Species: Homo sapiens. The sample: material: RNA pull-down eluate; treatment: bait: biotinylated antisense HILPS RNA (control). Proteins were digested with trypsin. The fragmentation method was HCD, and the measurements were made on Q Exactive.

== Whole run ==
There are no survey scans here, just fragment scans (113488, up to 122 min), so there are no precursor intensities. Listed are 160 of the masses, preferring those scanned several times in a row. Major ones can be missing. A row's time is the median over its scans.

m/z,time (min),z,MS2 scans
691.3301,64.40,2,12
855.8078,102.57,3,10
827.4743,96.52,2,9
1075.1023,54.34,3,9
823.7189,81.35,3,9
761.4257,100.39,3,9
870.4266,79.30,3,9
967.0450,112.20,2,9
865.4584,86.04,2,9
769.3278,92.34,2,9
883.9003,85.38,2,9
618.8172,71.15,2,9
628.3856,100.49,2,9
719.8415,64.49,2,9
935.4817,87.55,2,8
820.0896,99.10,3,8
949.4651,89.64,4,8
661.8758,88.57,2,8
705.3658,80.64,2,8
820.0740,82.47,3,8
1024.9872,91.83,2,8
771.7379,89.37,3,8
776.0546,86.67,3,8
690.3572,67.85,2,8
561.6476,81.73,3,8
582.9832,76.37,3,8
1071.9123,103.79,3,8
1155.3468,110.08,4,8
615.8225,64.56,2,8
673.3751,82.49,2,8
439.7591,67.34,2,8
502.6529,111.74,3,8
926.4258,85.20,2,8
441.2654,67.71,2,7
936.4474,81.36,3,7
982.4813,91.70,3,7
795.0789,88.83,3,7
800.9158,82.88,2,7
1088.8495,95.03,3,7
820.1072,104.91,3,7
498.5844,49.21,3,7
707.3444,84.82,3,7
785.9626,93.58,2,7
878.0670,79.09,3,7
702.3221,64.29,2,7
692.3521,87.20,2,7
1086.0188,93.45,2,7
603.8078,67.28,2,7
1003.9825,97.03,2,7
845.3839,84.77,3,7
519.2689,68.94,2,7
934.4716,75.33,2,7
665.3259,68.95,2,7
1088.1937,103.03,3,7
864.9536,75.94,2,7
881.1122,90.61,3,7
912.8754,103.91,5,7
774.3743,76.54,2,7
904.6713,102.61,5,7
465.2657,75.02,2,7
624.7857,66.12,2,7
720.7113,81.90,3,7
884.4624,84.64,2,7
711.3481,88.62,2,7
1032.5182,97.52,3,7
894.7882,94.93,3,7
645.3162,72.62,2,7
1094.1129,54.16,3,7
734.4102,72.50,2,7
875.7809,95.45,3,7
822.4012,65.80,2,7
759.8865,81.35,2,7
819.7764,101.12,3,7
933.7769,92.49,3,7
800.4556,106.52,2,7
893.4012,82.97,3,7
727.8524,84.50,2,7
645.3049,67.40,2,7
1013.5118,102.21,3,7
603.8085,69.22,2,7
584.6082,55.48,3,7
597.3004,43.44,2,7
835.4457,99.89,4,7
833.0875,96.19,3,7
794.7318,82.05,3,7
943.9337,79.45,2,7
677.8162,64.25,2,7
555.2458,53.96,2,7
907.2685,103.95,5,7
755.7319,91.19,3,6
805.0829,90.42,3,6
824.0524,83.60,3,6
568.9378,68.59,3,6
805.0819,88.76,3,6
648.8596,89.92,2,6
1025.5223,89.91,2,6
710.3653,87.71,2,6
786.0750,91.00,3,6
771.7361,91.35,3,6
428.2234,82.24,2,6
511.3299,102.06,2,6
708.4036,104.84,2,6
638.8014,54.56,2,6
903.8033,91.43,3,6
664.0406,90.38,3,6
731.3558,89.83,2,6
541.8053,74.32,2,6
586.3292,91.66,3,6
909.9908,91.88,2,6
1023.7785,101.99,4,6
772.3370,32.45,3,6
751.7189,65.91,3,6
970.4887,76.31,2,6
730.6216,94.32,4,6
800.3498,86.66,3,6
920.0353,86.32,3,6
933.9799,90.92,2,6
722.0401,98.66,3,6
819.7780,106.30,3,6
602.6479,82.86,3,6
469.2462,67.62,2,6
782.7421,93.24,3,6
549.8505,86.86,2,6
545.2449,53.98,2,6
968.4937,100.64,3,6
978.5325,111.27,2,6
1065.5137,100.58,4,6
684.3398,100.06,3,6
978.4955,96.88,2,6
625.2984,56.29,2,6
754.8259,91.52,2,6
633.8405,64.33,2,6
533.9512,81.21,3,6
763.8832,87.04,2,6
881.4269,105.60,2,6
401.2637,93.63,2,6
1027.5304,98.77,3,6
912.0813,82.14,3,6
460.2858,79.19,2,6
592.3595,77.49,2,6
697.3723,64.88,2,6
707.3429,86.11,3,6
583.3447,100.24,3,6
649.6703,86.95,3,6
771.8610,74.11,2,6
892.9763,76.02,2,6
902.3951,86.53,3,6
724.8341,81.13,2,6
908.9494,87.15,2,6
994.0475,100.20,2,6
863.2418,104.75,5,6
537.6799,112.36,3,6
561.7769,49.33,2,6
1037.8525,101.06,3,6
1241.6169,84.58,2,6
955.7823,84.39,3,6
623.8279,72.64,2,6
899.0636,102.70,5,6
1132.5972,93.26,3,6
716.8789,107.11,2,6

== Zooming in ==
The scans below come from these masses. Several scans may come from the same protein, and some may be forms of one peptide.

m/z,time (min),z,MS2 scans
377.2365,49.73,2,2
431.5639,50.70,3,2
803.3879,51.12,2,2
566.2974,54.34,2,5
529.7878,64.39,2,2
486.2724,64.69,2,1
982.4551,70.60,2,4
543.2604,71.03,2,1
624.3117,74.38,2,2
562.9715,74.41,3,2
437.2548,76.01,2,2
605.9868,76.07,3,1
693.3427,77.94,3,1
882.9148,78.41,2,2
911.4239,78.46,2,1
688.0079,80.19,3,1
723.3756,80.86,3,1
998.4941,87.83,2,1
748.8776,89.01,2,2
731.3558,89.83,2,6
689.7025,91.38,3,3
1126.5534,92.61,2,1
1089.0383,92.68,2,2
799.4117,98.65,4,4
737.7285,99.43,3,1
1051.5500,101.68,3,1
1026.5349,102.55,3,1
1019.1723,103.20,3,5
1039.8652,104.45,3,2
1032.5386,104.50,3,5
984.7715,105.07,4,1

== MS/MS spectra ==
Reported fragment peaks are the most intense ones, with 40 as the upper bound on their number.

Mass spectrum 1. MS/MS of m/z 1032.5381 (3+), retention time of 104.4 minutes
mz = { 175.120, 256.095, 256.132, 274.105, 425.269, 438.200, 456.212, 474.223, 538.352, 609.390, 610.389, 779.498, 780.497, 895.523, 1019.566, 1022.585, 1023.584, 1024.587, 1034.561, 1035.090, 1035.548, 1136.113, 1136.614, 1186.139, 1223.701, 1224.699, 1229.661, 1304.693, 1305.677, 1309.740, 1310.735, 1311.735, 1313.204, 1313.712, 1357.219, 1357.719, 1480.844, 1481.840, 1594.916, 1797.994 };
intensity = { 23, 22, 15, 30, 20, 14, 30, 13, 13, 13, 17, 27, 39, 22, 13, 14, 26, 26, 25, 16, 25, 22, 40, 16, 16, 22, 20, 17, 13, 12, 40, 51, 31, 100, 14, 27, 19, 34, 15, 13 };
Candidate: EGSLSPASVGSDTLSDLGISSLQDGLALHIR (0.90)
Peak identities:
y1 175.120
b3-H2O 256.095
int SPA 256.132
b3 274.105
y3 425.269
b5-H2O 456.212
b5 474.223
y4 538.352
y5 609.390
y7 779.498
y9 1022.585
y12 1309.740

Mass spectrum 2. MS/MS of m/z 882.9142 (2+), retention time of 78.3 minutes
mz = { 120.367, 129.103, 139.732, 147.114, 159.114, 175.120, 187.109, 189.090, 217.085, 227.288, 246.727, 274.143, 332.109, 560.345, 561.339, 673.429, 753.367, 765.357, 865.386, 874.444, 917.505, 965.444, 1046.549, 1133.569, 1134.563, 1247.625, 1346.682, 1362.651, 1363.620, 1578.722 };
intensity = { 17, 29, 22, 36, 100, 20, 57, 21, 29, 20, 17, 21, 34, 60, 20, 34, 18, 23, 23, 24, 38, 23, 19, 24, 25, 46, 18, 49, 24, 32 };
Candidate: SVSEDNSEDEISNLVK (0.99)
Peak identities:
y1-H2O 129.103
y1 147.114
a2 159.114
b2 187.109
int SE-CO 189.090
int SE 217.085
b3 274.143
int SED 332.109
y5 560.345
y6 673.429
y8 917.505
y9 1046.549
y10 1133.569
y10 iso1 1134.563
y11 1247.625
y12 1362.651
y14 1578.722

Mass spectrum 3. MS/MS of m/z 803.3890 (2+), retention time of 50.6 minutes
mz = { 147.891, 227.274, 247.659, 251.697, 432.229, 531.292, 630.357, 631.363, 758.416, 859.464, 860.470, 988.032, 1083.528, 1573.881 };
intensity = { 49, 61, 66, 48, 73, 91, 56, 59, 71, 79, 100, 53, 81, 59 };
Candidate: ESKNQC[Carbamidomethyl]TQVVQER (0.90)
Peak identities:
y4 531.292
y5 630.357
y6 758.416
y7 859.464

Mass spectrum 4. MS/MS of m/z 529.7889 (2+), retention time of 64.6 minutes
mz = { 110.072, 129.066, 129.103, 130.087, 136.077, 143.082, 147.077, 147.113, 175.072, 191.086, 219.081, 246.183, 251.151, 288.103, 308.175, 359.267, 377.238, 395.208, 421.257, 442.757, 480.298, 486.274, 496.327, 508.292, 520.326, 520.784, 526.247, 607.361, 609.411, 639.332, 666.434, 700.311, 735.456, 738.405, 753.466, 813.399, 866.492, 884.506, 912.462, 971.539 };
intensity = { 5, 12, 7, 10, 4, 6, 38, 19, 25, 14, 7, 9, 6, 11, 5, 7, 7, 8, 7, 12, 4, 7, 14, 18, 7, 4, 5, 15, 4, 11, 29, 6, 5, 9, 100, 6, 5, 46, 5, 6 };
Candidate: SSMSGLHLVK (0.99)
Peak identities:
immonium H 110.072
y1-H2O 129.103
y1-NH3 130.087
a2 147.077
y1 147.113
b2 175.072
int SM-CO 191.086
int SM 219.081
y2 246.183
int LH 251.151
b3-H2O 288.103
int GLH 308.175
y3 359.267
y7++ 377.238
int SGLH 395.208
int GLHL 421.257
y8++ 442.757
y9++ 486.274
y4 496.327
precursor-H2O++ 520.784
y5 609.411
y6 666.434
b7 700.311
y7-H2O 735.456
y7 753.466
b8 813.399
y8-H2O 866.492
y8 884.506
b9 912.462
y9 971.539

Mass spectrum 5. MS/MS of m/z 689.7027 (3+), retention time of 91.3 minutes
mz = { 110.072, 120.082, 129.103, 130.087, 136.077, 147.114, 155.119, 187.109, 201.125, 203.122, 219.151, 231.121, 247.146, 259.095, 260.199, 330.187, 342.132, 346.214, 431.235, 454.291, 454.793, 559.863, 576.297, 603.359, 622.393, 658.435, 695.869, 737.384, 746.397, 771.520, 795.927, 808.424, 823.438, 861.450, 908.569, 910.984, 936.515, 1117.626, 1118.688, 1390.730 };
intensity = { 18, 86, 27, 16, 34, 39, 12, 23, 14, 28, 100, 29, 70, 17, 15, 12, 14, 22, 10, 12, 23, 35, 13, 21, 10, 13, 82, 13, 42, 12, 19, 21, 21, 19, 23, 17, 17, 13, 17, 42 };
Candidate: FVVMVTPEDLKANAEYIK (0.99)
Peak identities:
immonium F 120.082
y1-H2O 129.103
y1-NH3 130.087
immonium Y 136.077
y1 147.114
int VT 201.125
a2 219.151
b2 247.146
y2 260.199
int VVM 330.187
int PED 342.132
b3 346.214
int VMVT 431.235
y12++ 695.869
y6 737.384
y13++ 746.397
y14++ 795.927
y7 808.424
y15++ 861.450
y16++ 910.984
y8 936.515
y12 1390.730

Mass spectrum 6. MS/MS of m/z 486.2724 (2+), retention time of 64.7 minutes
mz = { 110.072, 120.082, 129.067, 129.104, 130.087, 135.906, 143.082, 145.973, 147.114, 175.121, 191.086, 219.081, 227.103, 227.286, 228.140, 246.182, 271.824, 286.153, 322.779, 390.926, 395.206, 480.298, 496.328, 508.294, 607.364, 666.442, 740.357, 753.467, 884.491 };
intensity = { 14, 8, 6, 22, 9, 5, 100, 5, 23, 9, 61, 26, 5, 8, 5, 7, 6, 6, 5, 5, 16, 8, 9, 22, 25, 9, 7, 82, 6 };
Compared with scan 4, this peptide measures about 87.03 Da lighter. Recurring here: that scan's y1, y2, y4, y6 and y7.
Candidate: SMSGLHLVK (0.99)
Peak identities:
immonium H 110.072
y1-H2O 129.104
y1-NH3 130.087
y1 147.114
a2 191.086
b2 219.081
y2 246.182
int SGLH 395.206
y4 496.328
y6 666.442
y7 753.467

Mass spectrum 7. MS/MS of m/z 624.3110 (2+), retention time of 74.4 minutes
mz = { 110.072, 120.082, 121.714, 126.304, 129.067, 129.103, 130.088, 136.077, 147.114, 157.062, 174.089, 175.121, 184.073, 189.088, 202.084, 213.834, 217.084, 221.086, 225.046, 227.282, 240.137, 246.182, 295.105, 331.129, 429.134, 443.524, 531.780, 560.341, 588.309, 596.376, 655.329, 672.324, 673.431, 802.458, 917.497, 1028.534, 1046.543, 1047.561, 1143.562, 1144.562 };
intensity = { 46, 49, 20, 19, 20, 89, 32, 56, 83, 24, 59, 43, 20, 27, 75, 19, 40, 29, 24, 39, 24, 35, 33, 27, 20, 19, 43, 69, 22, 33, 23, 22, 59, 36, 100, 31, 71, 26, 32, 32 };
Relative to scan 2, the neutral mass is about 517.21 Da lighter. Recurring here: scan 2's y1, y5, y6, y8 and y9.
Candidate: NSEDEISNLVK (0.99)
Peak identities:
y1-H2O 129.103
y1-NH3 130.088
y1 147.114
a2 174.089
b2-H2O 184.073
int SE-CO 189.088
b2 202.084
int SE 217.084
y2 246.182
b3 331.129
b4-NH3 429.134
y5 560.341
y6 673.431
y8 917.497
y9-H2O 1028.534
y9 1046.543

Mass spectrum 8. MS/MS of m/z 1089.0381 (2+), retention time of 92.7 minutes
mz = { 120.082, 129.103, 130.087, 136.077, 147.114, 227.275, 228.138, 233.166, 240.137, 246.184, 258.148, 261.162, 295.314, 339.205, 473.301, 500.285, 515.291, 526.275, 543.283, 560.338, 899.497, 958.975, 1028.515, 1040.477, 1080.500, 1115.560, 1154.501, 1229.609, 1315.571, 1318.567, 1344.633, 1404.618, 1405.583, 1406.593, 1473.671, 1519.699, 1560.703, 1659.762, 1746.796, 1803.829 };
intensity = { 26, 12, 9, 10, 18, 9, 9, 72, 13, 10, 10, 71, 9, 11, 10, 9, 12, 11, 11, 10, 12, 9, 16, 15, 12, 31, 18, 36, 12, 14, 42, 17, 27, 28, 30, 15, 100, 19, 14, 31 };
Compared with scan 7, the neutral mass is about 929.45 Da heavier. Recurring here: that scan's y1, y2 and y5.
Candidate: FIIGSVSEDNSED[Dehydrated]EISNLVK (0.70) / FIIGSVSEDNSEDE[Dehydrated]ISNLVK (0.15)
Positional isomers that this scan does not fully resolve.
Peak identities (top candidate):
immonium F 120.082
y1-H2O 129.103
y1-NH3 130.087
y1 147.114
a2 233.166
y2 246.184
b2 261.162
y4 473.301
b5-H2O 500.285
y5 560.338
y8 899.497
y18++ 958.975
y9 1028.515
precursor-NH3++ 1080.500
y10 1115.560
y11 1229.609
y12 1344.633
y13 1473.671
y14 1560.703
y15 1659.762
y16 1746.796
y17 1803.829

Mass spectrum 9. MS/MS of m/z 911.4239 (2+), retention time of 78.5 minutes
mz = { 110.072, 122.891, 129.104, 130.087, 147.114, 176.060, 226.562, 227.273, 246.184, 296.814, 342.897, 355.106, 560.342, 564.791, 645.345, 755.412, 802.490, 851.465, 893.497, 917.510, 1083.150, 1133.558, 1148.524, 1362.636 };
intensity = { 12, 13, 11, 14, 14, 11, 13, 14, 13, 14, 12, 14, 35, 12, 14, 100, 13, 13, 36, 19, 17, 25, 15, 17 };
Compared with scan 2, the neutral mass is about 57.02 Da heavier. The peaks in common include that scan's y1, y5, y8, y10 and y12.
Candidate: GSVSEDNSEDEISNLVK (0.90)
Peak identities:
y1-H2O 129.104
y1-NH3 130.087
y1 147.114
y2 246.184
y5 560.342
y8 917.510
y10 1133.558
y12 1362.636

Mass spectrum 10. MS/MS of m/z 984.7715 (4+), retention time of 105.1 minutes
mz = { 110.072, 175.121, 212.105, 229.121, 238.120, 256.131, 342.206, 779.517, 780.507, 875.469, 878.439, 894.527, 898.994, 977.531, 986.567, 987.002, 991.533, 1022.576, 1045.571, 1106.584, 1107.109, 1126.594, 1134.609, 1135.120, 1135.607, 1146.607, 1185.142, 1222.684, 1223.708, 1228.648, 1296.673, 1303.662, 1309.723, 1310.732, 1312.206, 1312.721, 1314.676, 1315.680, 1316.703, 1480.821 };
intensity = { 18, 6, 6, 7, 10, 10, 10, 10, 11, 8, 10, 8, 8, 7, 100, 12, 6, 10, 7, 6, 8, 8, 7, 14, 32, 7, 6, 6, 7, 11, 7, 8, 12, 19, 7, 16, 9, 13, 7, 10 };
Against scan 1, this peptide measures about 840.46 Da heavier. Shared peaks include that scan's y1, y9 and y12. Moved by the same mass: that scan's b5 to 1314.676 (b12 here).
Candidate: LDLLEEKEGSLSPASVGSDTLSDLGISSLQDGLALHIR (0.60)
Peak identities:
immonium H 110.072
y1 175.121
b2 229.121
int SPA-H2O 238.120
int SPA 256.131
b3 342.206
y8 894.527
y9 1022.576
y22++ 1134.609
y22++ iso1 1135.120
y11 1222.684
b12-H2O 1296.673
y12 1309.723
b12 1314.676
b12 iso1 1315.680

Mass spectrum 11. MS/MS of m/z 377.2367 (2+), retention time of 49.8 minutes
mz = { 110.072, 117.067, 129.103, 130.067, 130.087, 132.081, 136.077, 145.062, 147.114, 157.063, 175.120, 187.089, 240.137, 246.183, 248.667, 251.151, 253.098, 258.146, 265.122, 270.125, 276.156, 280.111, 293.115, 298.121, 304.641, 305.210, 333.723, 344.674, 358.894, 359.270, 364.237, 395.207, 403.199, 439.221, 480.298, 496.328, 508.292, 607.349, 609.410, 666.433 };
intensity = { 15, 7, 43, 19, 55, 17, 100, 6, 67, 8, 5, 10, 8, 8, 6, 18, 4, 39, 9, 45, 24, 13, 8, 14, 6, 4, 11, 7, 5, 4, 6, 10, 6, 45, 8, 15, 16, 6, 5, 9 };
Relative to scan 6, the neutral mass is about 218.07 Da lighter. Shared peaks include scan 6's y1, y2, y4 and y6.
Candidate: SGLHLVK (0.99)
Peak identities:
immonium H 110.072
a2 117.067
y1-H2O 129.103
y1-NH3 130.087
b2 145.062
y1 147.114
b3-H2O 240.137
y2 246.183
y4++ 248.667
int LH 251.151
b3 258.146
y5++ 305.210
y6++ 333.723
y3 359.270
int LHL 364.237
b4 395.207
a5 480.298
y4 496.328
b5 508.292
y5 609.410
y6 666.433

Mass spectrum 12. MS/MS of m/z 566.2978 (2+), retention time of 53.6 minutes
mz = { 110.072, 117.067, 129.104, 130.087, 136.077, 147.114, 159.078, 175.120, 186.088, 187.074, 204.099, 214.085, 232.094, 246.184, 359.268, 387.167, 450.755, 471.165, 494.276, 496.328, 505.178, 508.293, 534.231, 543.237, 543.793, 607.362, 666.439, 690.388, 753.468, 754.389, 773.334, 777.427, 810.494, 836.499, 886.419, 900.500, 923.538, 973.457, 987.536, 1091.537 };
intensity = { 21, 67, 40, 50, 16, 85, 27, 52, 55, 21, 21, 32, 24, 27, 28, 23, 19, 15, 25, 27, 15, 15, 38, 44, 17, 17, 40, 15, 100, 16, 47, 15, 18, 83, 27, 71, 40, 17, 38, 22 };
Against scan 4, the neutral mass is about 73.02 Da heavier. Recurring here: scan 4's y1, y2, y3, y4, y6 and y7. Moved by the same mass: scan 4's b7 to 773.334, b8 to 886.419.
Candidate: [Carbamidomethyl]-SSM[Oxidation]SGLHLVK (0.80)
Peak identities:
immonium H 110.072
a1 117.067
y1-H2O 129.104
y1-NH3 130.087
y1 147.114
a2 204.099
b2-H2O 214.085
b2 232.094
y2 246.184
y3 359.268
b7++ 387.167
y8++ 450.755
y9++ 494.276
y4 496.328
b5-H2O 505.178
y6 666.439
y7 753.468
b7 773.334
y8-CH4SO 836.499
b8 886.419
y8 900.500
y9-CH4SO 923.538
y9 987.536

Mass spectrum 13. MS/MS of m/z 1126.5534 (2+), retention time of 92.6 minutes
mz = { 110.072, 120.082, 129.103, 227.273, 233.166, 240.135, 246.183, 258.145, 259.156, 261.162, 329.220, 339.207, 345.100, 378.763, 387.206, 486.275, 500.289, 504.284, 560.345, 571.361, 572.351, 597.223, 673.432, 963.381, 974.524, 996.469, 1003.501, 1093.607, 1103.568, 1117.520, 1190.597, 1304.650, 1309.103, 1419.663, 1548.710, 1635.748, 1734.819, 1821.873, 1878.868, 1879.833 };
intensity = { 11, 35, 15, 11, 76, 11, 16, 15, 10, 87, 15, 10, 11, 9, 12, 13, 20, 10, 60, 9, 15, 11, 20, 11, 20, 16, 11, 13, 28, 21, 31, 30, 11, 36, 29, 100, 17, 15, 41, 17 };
Candidate: FIIGSVSEDNSEDE[Carbamidomethyl]ISNLVK (0.40) / FIIGSVSEDNSED[Carbamidomethyl]EISNLVK (0.30)
Positional isomers that this scan does not fully resolve.
Peak identities (top candidate):
immonium F 120.082
y1-H2O 129.103
a2 233.166
int IGS-H2O 240.135
y2 246.183
int IGS 258.145
b2 261.162
b5-H2O 500.289
y5 560.345
y6 673.432
y8 974.524
y9 1103.568
y10 1190.597
y11 1304.650
y12 1419.663
y13 1548.710
y14 1635.748
y15 1734.819
y17 1878.868

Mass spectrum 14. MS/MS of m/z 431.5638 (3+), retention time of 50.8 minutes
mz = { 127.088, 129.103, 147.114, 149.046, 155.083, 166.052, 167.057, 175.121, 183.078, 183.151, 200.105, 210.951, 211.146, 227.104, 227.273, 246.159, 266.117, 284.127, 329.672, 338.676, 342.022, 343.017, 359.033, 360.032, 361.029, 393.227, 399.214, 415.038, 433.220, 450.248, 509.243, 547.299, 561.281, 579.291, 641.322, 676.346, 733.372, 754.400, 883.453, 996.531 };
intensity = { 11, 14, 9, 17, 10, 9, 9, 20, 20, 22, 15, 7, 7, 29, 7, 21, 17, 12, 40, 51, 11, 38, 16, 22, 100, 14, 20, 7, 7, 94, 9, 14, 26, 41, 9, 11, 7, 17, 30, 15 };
Candidate: AQPLELNQHSR (0.99)
Peak identities:
y1 175.121
b2-NH3 183.078
b2 200.105
y3 399.214
y7-H2O++ 433.220
y9++ 547.299
y5 641.322
y6 754.400
y7 883.453
y8 996.531

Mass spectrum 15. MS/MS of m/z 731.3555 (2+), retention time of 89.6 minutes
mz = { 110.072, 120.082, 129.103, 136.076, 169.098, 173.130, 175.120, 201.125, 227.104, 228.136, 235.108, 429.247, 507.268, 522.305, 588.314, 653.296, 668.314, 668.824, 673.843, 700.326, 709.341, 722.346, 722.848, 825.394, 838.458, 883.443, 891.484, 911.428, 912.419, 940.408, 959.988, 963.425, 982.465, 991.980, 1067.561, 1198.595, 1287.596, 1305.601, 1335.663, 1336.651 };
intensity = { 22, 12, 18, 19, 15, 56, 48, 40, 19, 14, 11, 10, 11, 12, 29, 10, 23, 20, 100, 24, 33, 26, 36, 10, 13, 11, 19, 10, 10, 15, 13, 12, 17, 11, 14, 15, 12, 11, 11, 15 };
Candidate: unidentified

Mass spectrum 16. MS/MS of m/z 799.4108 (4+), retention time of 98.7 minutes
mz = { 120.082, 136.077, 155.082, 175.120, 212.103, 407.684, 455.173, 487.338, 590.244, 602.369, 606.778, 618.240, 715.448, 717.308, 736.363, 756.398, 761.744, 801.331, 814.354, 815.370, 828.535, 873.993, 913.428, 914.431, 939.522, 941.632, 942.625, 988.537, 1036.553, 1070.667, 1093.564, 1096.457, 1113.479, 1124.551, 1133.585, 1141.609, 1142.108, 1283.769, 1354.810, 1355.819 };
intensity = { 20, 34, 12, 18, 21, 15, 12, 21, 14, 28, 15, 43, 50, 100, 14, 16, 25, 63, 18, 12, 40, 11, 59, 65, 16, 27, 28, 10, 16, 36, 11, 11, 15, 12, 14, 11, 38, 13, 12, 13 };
Candidate: MADHYVPVPGGPNNNNYANVELILDIAKR (0.99)
Peak identities:
immonium Y 136.077
int PG 155.082
y1 175.120
int PN 212.103
b7++ 407.684
b4 455.173
y4 487.338
a5 590.244
y5 602.369
b5 618.240
y6 715.448
b6 717.308
b7 814.354
y7 828.535
b8 913.428
b8 iso1 914.431
y8 941.632
y9 1070.667
y21++ 1141.609
y11 1283.769
y12 1354.810
y12 iso1 1355.819

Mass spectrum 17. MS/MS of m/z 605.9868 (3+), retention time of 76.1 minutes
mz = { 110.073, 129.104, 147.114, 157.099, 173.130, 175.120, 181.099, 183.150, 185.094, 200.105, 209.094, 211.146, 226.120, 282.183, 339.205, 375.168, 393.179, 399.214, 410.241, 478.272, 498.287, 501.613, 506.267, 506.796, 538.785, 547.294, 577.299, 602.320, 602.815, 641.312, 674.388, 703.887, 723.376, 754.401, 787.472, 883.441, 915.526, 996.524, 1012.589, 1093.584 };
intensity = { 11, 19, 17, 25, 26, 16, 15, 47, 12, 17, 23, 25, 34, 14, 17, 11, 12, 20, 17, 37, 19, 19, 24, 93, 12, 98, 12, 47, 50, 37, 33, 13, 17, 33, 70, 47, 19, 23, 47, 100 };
Relative to scan 14, this peptide measures about 523.27 Da heavier. Shared peaks include that scan's y1, y3, y5, y6, y7, y8 and y9++. Moved by the same mass: scan 14's b2 to 723.376 (b7 here).
Candidate: EPSPLAQPLELNQHSR (0.90)
Peak identities:
immonium H 110.073
int PS-CO 157.099
y1 175.120
int PL-CO 183.150
int PS 185.094
y3++ 200.105
b2-H2O 209.094
int PL 211.146
int QP 226.120
int PLA 282.183
int QPL 339.205
b4-H2O 393.179
y3 399.214
int PLAQ 410.241
y13+++ 501.613
b5-H2O 506.267
y9-NH3++ 538.785
y9++ 547.294
b6-H2O 577.299
y10-H2O++ 602.320
y10-NH3++ 602.815
y5 641.312
b7 723.376
y6 754.401
y7 883.441
y8 996.524
y9 1093.584

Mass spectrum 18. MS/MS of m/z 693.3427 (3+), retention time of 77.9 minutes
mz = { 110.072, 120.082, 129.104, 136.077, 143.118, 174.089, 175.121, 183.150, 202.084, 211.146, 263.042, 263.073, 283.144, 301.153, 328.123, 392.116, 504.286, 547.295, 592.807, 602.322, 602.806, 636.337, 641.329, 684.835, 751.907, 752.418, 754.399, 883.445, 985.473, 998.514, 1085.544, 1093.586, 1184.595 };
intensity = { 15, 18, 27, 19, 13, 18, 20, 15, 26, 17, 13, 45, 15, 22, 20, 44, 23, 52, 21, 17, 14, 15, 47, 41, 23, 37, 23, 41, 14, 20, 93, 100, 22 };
Compared with scan 17, this peptide measures about 262.07 Da heavier. Recurring here: scan 17's y1, y6, y7, y9 and y9++.
Candidate: M[Oxidation]DEPSPLAQPLELNQHSR (0.90)
Peak identities:
immonium H 110.072
y1 175.121
int PL-CO 183.150
int PL 211.146
b2 263.073
b3 392.116
y9++ 547.295
y10-H2O++ 602.322
y10-NH3++ 602.806
y13++ 751.907
y6 754.399
y7 883.445
y9 1093.586

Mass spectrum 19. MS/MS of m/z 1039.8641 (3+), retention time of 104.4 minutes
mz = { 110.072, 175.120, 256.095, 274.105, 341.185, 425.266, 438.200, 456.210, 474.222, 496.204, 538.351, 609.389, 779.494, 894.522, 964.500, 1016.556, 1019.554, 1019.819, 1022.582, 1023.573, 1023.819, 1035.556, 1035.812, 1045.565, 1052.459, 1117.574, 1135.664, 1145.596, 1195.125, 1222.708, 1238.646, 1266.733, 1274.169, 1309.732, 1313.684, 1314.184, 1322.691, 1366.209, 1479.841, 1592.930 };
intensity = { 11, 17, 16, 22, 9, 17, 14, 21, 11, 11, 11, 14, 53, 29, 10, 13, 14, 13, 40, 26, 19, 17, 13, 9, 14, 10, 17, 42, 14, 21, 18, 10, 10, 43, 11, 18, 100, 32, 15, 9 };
Against scan 1, the neutral mass is about 21.98 Da heavier. Recurring here: that scan's b5, y1, y3, y4, y5, y7, y9 and y12.
Candidate: EGSLSPASVGSDTLSDLGISSLQDGLALHIR and a sodium ion in place of a proton (+21.982 Da), position not fixed by the fragments (0.90)
Peak identities:
immonium H 110.072
y1 175.120
b3-H2O 256.095
b3 274.105
y3 425.266
b5-H2O 456.210
b5 474.222
y4 538.351
y5 609.389
y7 779.494
y8 894.522
y9 1022.582
y10 1135.664
y22++ 1145.596
y23++ 1195.125
y11 1222.708
y24++ 1238.646
y25++ 1274.169
y12 1309.732
y26-H2O++ 1313.684
y26-NH3++ 1314.184
y26++ 1322.691
y27++ 1366.209
y14 1479.841
y15 1592.930

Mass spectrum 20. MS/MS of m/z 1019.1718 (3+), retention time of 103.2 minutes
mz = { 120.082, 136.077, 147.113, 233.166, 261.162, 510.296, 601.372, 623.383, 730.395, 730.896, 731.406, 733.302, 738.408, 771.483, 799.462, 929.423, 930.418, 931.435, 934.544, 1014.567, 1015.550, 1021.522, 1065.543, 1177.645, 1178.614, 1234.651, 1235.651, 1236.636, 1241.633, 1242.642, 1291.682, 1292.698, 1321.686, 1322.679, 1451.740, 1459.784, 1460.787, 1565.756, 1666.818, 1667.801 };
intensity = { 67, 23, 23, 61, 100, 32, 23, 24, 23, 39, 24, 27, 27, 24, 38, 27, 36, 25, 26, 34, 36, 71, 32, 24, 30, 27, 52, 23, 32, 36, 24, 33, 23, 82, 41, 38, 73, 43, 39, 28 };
Candidate: unassigned

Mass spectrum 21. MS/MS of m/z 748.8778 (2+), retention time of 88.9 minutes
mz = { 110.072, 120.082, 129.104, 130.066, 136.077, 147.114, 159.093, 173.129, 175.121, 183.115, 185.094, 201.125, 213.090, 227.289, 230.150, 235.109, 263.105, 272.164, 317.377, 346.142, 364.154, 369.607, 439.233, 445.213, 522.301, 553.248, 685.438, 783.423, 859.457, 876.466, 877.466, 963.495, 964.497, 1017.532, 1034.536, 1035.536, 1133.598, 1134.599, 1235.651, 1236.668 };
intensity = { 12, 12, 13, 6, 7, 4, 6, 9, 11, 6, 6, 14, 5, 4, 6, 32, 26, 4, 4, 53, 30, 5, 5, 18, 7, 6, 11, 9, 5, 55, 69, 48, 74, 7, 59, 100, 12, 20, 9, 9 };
Candidate: DFTVASPAE[Carbamidomethyl]FVTR (0.70)
Peak identities:
immonium F 120.082
int TV-CO 173.129
y1 175.121
int TV-H2O 183.115
int SP 185.094
int TV 201.125
a2 235.109
b2 263.105
int TVA 272.164
b3-H2O 346.142
b3 364.154
b4-H2O 445.213
y7 876.466
y8 963.495
y9 1034.536
y10 1133.598

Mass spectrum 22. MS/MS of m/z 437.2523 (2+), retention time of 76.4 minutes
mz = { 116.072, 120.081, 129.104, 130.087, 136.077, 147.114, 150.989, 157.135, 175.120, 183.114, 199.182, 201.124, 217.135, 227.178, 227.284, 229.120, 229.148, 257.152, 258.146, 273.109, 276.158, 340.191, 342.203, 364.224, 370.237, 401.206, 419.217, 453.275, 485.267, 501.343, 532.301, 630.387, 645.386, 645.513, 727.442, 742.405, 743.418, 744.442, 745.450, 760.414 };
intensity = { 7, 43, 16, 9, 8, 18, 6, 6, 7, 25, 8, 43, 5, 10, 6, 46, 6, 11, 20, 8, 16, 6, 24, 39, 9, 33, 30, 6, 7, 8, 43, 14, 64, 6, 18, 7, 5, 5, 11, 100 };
Candidate: LDLLE[Methyl]EK (0.90)
Peak identities:
y1-H2O 129.104
y1-NH3 130.087
y1 147.114
int LL-CO 199.182
a2 201.124
int LL 227.178
b2 229.120
int LE[Methyl] 257.152
y2-H2O 258.146
int E[Methyl]E 273.109
y2 276.158
b3 342.203
int LLE[Methyl] 370.237
y3-H2O 401.206
y3 419.217
int DLLE[Methyl] 485.267
y4 532.301
y5 645.386
y6-H2O 742.405
y6 760.414

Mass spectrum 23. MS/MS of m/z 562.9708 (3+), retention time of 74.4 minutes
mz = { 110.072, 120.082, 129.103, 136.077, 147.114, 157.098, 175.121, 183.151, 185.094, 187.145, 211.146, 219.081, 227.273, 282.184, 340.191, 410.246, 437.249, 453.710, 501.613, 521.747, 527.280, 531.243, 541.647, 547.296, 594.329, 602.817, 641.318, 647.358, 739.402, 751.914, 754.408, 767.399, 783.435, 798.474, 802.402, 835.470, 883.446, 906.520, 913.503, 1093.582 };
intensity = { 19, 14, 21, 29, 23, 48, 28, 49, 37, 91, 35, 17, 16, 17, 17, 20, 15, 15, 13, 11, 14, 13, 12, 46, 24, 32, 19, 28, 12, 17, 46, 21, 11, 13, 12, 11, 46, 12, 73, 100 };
Compared with scan 17, this peptide measures about 129.05 Da lighter. Recurring here: scan 17's y1, y5, y6, y7, y9, y9++ and y13+++. Shifted by that mass: scan 17's b7 to 594.329 (b6 here).
Candidate: PSPLAQPLELNQHSR (0.90)
Peak identities:
immonium H 110.072
a2 157.098
y1 175.121
int PL-CO 183.151
b2 185.094
int PL 211.146
int PLA 282.184
int PLE 340.191
int PLAQ 410.246
y13+++ 501.613
y4 527.280
y9++ 547.296
b6 594.329
y10-NH3++ 602.817
y5 641.318
y13++ 751.914
y6 754.408
y7 883.446
y9 1093.582

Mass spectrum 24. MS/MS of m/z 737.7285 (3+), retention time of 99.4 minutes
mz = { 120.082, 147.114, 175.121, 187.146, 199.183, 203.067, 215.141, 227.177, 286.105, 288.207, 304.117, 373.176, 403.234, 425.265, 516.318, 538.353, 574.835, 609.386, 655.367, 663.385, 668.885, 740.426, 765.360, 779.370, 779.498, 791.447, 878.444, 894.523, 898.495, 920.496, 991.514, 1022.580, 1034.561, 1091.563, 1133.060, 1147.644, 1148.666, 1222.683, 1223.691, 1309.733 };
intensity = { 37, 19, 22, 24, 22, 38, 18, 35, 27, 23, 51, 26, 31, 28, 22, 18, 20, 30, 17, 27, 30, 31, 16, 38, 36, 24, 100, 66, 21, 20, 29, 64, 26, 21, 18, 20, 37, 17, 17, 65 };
Against scan 1, the neutral mass is about 884.43 Da lighter. Shared peaks include that scan's y1, y3, y4, y5, y7, y9 and y12.
Candidate: SDTLSDLGISSLQDGLALHIR (0.99)
Peak identities:
y1 175.121
int TL-CO 187.146
b2 203.067
int TL 215.141
b3-H2O 286.105
y2 288.207
b3 304.117
int SDLG 373.176
y3 425.265
y4 538.353
y5 609.386
y12++ 655.367
y14++ 740.426
y7 779.498
y8 894.523
y9 1022.580
y11 1222.683
y11 iso1 1223.691
y12 1309.733

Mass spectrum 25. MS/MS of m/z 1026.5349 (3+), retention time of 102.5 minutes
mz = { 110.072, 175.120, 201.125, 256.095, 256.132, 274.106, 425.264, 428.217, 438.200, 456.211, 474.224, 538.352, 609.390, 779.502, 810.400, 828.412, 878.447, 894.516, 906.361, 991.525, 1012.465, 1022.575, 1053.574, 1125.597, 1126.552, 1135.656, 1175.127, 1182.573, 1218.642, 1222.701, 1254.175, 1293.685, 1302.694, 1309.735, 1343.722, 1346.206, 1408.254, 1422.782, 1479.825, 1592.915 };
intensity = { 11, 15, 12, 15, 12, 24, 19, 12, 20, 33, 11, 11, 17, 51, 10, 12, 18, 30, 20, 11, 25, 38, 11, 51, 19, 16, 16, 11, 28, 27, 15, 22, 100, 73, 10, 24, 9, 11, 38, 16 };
Candidate: EGSLSPASVGSD[Dehydrated]TLSDLGISSLQDGLALHIR (0.30) / EGSLSPASVGSDTLSD[Dehydrated]LGISSLQDGLALHIR (0.30) / EGSLSPASVGSDT[Dehydrated]LSDLGISSLQDGLALHIR (0.10) / EGSLSPASVGSDTLS[Dehydrated]DLGISSLQDGLALHIR (0.10)
Positional isomers that this scan does not fully resolve.
Peak identities (top candidate):
immonium H 110.072
y1 175.120
int SL 201.125
b3-H2O 256.095
int SPA 256.132
b3 274.106
y3 425.264
b5-H2O 456.211
b5 474.224
y4 538.352
y5 609.390
y7 779.502
b9-H2O 810.400
b9 828.412
y8 894.516
y9 1022.575
y20++ 1053.574
y22++ 1125.597
y10 1135.656
y23++ 1175.127
y24++ 1218.642
y11 1222.701
y25++ 1254.175
y26-H2O++ 1293.685
y26++ 1302.694
y12 1309.735
y27++ 1346.206
y13 1422.782
y14 1479.825
y15 1592.915

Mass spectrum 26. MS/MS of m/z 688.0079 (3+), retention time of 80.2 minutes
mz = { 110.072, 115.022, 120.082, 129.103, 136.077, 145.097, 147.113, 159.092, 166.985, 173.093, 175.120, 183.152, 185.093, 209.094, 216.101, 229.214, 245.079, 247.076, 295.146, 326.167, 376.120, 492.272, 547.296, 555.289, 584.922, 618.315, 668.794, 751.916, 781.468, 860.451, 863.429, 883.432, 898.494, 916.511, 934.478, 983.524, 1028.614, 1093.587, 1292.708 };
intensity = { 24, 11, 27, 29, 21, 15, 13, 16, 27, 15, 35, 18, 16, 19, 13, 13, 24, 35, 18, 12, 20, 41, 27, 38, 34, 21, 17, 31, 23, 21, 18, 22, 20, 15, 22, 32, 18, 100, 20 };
Against scan 18, this peptide measures about 16.00 Da lighter. The peaks in common include scan 18's y1, y9, y9++ and y13++. Moved by the same mass: that scan's b2 to 247.076, b3 to 376.120.
Candidate: MDEPSPLAQPLELNQHSR (0.90)
Peak identities:
immonium H 110.072
y1 175.120
b2 247.076
b3 376.120
y9++ 547.296
y13++ 751.916
y9 1093.587

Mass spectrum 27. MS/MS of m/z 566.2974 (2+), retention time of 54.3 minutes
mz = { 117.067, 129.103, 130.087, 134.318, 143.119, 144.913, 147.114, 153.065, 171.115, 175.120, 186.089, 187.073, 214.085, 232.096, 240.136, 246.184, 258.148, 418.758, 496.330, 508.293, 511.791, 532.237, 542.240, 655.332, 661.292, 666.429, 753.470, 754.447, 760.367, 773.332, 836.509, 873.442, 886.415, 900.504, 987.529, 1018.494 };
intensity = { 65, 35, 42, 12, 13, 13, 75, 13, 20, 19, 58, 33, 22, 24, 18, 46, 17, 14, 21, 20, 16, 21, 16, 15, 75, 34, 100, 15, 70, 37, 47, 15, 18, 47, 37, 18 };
Against scan 4, this peptide measures about 73.02 Da heavier. Shared peaks include scan 4's y1, y2, y4, y6 and y7. Moved by the same mass: scan 4's b7 to 773.332, b8 to 886.415.
Candidate: [Carbamidomethyl]-SSM[Oxidation]SGLHLVK (0.80)
Peak identities:
a1 117.067
y1-H2O 129.103
y1-NH3 130.087
int GL-CO 143.119
y1 147.114
int GL 171.115
b2-H2O 214.085
b2 232.096
int SGL-H2O 240.136
y2 246.184
int SGL 258.148
y4 496.330
y6 666.429
y7 753.470
b7 773.332
y8-CH4SO 836.509
b8 886.415
y8 900.504
y9 987.529

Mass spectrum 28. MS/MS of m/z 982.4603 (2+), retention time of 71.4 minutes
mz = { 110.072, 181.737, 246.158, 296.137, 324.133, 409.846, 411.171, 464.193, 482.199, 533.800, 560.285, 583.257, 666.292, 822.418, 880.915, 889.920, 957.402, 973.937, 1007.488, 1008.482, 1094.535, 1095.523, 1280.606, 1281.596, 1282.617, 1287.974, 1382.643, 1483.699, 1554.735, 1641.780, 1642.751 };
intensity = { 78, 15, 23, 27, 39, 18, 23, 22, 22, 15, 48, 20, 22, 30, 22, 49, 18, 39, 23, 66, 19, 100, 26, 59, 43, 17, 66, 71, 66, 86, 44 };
Candidate: NAHSATTWSGQ[Deamidated]YVGGAEAR (0.85)
Peak identities:
immonium H 110.072
y2 246.158
int AHS 296.137
b5-NH3 464.193
y6 560.285
b7-NH3 666.292
y8 822.418
y17-H2O++ 880.915
y17++ 889.920
precursor-NH3++ 973.937
y10 1008.482
y11 1095.523
y12 1281.596
y13 1382.643
y14 1483.699
y15 1554.735
y16 1641.780

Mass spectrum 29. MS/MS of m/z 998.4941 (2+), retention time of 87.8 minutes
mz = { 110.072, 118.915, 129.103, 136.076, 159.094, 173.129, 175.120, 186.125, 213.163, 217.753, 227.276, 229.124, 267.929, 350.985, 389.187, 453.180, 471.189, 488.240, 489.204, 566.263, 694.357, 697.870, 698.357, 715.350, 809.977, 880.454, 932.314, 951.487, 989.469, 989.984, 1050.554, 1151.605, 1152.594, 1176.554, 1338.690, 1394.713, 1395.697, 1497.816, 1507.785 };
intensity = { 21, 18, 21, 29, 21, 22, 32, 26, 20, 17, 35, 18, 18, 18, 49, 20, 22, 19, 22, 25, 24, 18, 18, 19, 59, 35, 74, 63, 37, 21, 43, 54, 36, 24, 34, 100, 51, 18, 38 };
Candidate: DGSGTALGWTVAWKNNYR (0.99)
Peak identities:
immonium Y 136.076
immonium W 159.094
y1 175.120
b6-H2O 471.189
b6 489.204
y4 566.263
y5 694.357
y11++ 697.870
y6 880.454
y7 951.487
precursor-H2O++ 989.469
precursor-NH3++ 989.984
y8 1050.554
y9 1151.605
y11 1394.713
y12 1507.785

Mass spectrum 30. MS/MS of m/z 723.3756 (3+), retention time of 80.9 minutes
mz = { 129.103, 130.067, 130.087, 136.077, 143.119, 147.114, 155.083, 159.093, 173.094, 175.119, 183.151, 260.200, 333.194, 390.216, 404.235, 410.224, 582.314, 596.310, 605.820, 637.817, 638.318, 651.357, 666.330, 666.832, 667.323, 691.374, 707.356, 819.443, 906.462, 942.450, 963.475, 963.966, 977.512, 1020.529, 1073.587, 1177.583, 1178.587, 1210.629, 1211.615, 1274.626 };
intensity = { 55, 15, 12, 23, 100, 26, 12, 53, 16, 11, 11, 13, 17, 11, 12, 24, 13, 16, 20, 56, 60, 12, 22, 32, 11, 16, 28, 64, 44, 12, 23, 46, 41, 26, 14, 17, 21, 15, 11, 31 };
Candidate: KIDSQ[Deamidated]RDFTVASPAEFVTR (0.80)
Peak identities:
y1 175.119
y7++ 410.224
b10++ 596.310
y5 651.357
b12-H2O++ 666.330
b12-NH3++ 666.832
y7 819.443
y8 906.462
y17++ 963.966
y9 977.512
y18++ 1020.529

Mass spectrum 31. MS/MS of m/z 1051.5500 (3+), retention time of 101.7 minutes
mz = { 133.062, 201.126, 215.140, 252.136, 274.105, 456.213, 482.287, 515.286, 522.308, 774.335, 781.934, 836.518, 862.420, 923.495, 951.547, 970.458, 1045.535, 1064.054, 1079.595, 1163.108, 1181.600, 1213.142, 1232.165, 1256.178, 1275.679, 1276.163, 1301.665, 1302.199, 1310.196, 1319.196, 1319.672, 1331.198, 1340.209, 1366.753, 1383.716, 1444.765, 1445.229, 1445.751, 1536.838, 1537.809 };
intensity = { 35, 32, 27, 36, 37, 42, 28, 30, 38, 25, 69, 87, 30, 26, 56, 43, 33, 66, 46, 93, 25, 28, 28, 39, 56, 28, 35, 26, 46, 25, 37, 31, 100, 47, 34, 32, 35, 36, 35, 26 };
Candidate: EGSLSPASVGSDTLSDLGISSLQDGLALH[Carbamidomethyl]IR (0.40)
Peak identities:
int SL 201.126
int TL 215.140
b3 274.105
b5-H2O 456.213
y3 482.287
y7 836.518
y8 951.547
precursor-H2O+++ 1045.535
y9 1079.595
y22++ 1163.108
y24++ 1256.178
y26-H2O++ 1331.198
y26++ 1340.209
y12 1366.753
y27++ 1383.716
y14 1536.838

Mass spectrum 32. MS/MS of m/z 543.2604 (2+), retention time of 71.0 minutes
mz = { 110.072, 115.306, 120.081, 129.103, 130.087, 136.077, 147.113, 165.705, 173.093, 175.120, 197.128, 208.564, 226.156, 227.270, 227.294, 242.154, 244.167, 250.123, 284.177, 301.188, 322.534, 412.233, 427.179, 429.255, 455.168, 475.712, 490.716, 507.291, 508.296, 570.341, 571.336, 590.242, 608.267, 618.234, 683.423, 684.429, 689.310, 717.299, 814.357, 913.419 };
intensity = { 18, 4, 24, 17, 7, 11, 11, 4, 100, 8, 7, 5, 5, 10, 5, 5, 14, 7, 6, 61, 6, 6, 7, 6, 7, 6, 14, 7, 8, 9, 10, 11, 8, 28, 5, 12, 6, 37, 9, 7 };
Relative to scan 16, this peptide measures about 2109.11 Da lighter. Shared peaks include that scan's b4, b5, b6, b7 and b8.
Candidate: MADHYVPVPG (0.99)
Peak identities:
immonium H 110.072
immonium Y 136.077
y2 173.093
int VP 197.128
b4 455.168
b5 618.234
a6 689.310
b6 717.299
b7 814.357
b8 913.419

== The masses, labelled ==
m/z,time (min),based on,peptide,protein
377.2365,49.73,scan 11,SGLHLVK,ACACA (or a close relative)
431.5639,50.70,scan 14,AQPLELNQHSR,ACACA
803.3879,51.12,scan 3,ESKNQC[Carbamidomethyl]TQVVQER,DSP
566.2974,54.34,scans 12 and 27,[Carbamidomethyl]-SSM[Oxidation]SGLHLVK (uncertain),"ACACA, if the peptide is right"
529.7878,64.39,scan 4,SSMSGLHLVK,ACACA
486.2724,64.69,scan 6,SMSGLHLVK,ACACA (or a close relative)
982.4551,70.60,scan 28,NAHSATTWSGQ[Deamidated]YVGGAEAR,"Streptavidin (P22629) of Streptomyces avidinii, a contaminant"
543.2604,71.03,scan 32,MADHYVPVPG,ACACA (or a close relative)
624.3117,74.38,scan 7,NSEDEISNLVK,ACACA
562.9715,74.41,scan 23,PSPLAQPLELNQHSR,ACACA
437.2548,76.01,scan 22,LDLLE[Methyl]EK,ACACA
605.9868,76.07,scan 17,EPSPLAQPLELNQHSR,ACACA
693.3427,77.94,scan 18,M[Oxidation]DEPSPLAQPLELNQHSR,ACACA
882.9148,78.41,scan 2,SVSEDNSEDEISNLVK,ACACA
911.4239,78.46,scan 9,GSVSEDNSEDEISNLVK,ACACA
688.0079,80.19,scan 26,MDEPSPLAQPLELNQHSR,ACACA
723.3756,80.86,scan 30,KIDSQ[Deamidated]RDFTVASPAEFVTR (uncertain),"ACACA, if the peptide is right"
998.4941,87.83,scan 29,DGSGTALGWTVAWKNNYR,"Streptavidin (P22629) of Streptomyces avidinii, a contaminant"
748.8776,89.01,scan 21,DFTVASPAE[Carbamidomethyl]FVTR (uncertain),"ACACA (or a close relative), if the peptide is right"
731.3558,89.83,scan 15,unknown,-
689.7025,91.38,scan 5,FVVMVTPEDLKANAEYIK,ACACA (or a close relative)
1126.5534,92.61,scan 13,FIIGSVSEDNSEDE[Carbamidomethyl]ISNLVK (only a guess),"ACACA, if the peptide is right"
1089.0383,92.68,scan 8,FIIGSVSEDNSED[Dehydrated]EISNLVK (site uncertain),ACACA
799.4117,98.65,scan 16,MADHYVPVPGGPNNNNYANVELILDIAKR,ACACA
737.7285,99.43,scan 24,SDTLSDLGISSLQDGLALHIR,ACACA
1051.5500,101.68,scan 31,EGSLSPASVGSDTLSDLGISSLQDGLALH[Carbamidomethyl]IR (only a guess),"ACACA, if the peptide is right"
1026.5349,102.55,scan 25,EGSLSPASVGSD[Dehydrated]TLSDLGISSLQDGLALHIR (site uncertain),ACACA
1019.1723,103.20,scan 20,unknown,-
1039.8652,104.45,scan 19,EGSLSPASVGSDTLSDLGISSLQDGLALHIR + a sodium ion in place of a proton (+21.982 Da) (site open),ACACA
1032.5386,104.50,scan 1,EGSLSPASVGSDTLSDLGISSLQDGLALHIR,ACACA
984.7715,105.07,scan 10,LDLLEEKEGSLSPASVGSDTLSDLGISSLQDGLALHIR (uncertain),"ACACA, if the peptide is right"

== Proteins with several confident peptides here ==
- Scans 1, 2, 4, 5, 6, 7, 8, 9, 11, 14, 16, 17, 18, 19, 22, 23, 24, 25, 26 and 32: 17 peptides of Acetyl-CoA carboxylase 1 (ACACA, Q13085). These scans cover residues 1-86 and 153-199 of its 2346 residues. 4 of the peptides could also come from a close relative. Scans 10, 12, 13, 21, 27, 30 and 31 may belong here too.
- Scans 28 and 29: 2 peptides of Streptavidin (P22629, Streptomyces avidinii), a common contaminant. These scans cover residues 91-127 of its 183 residues.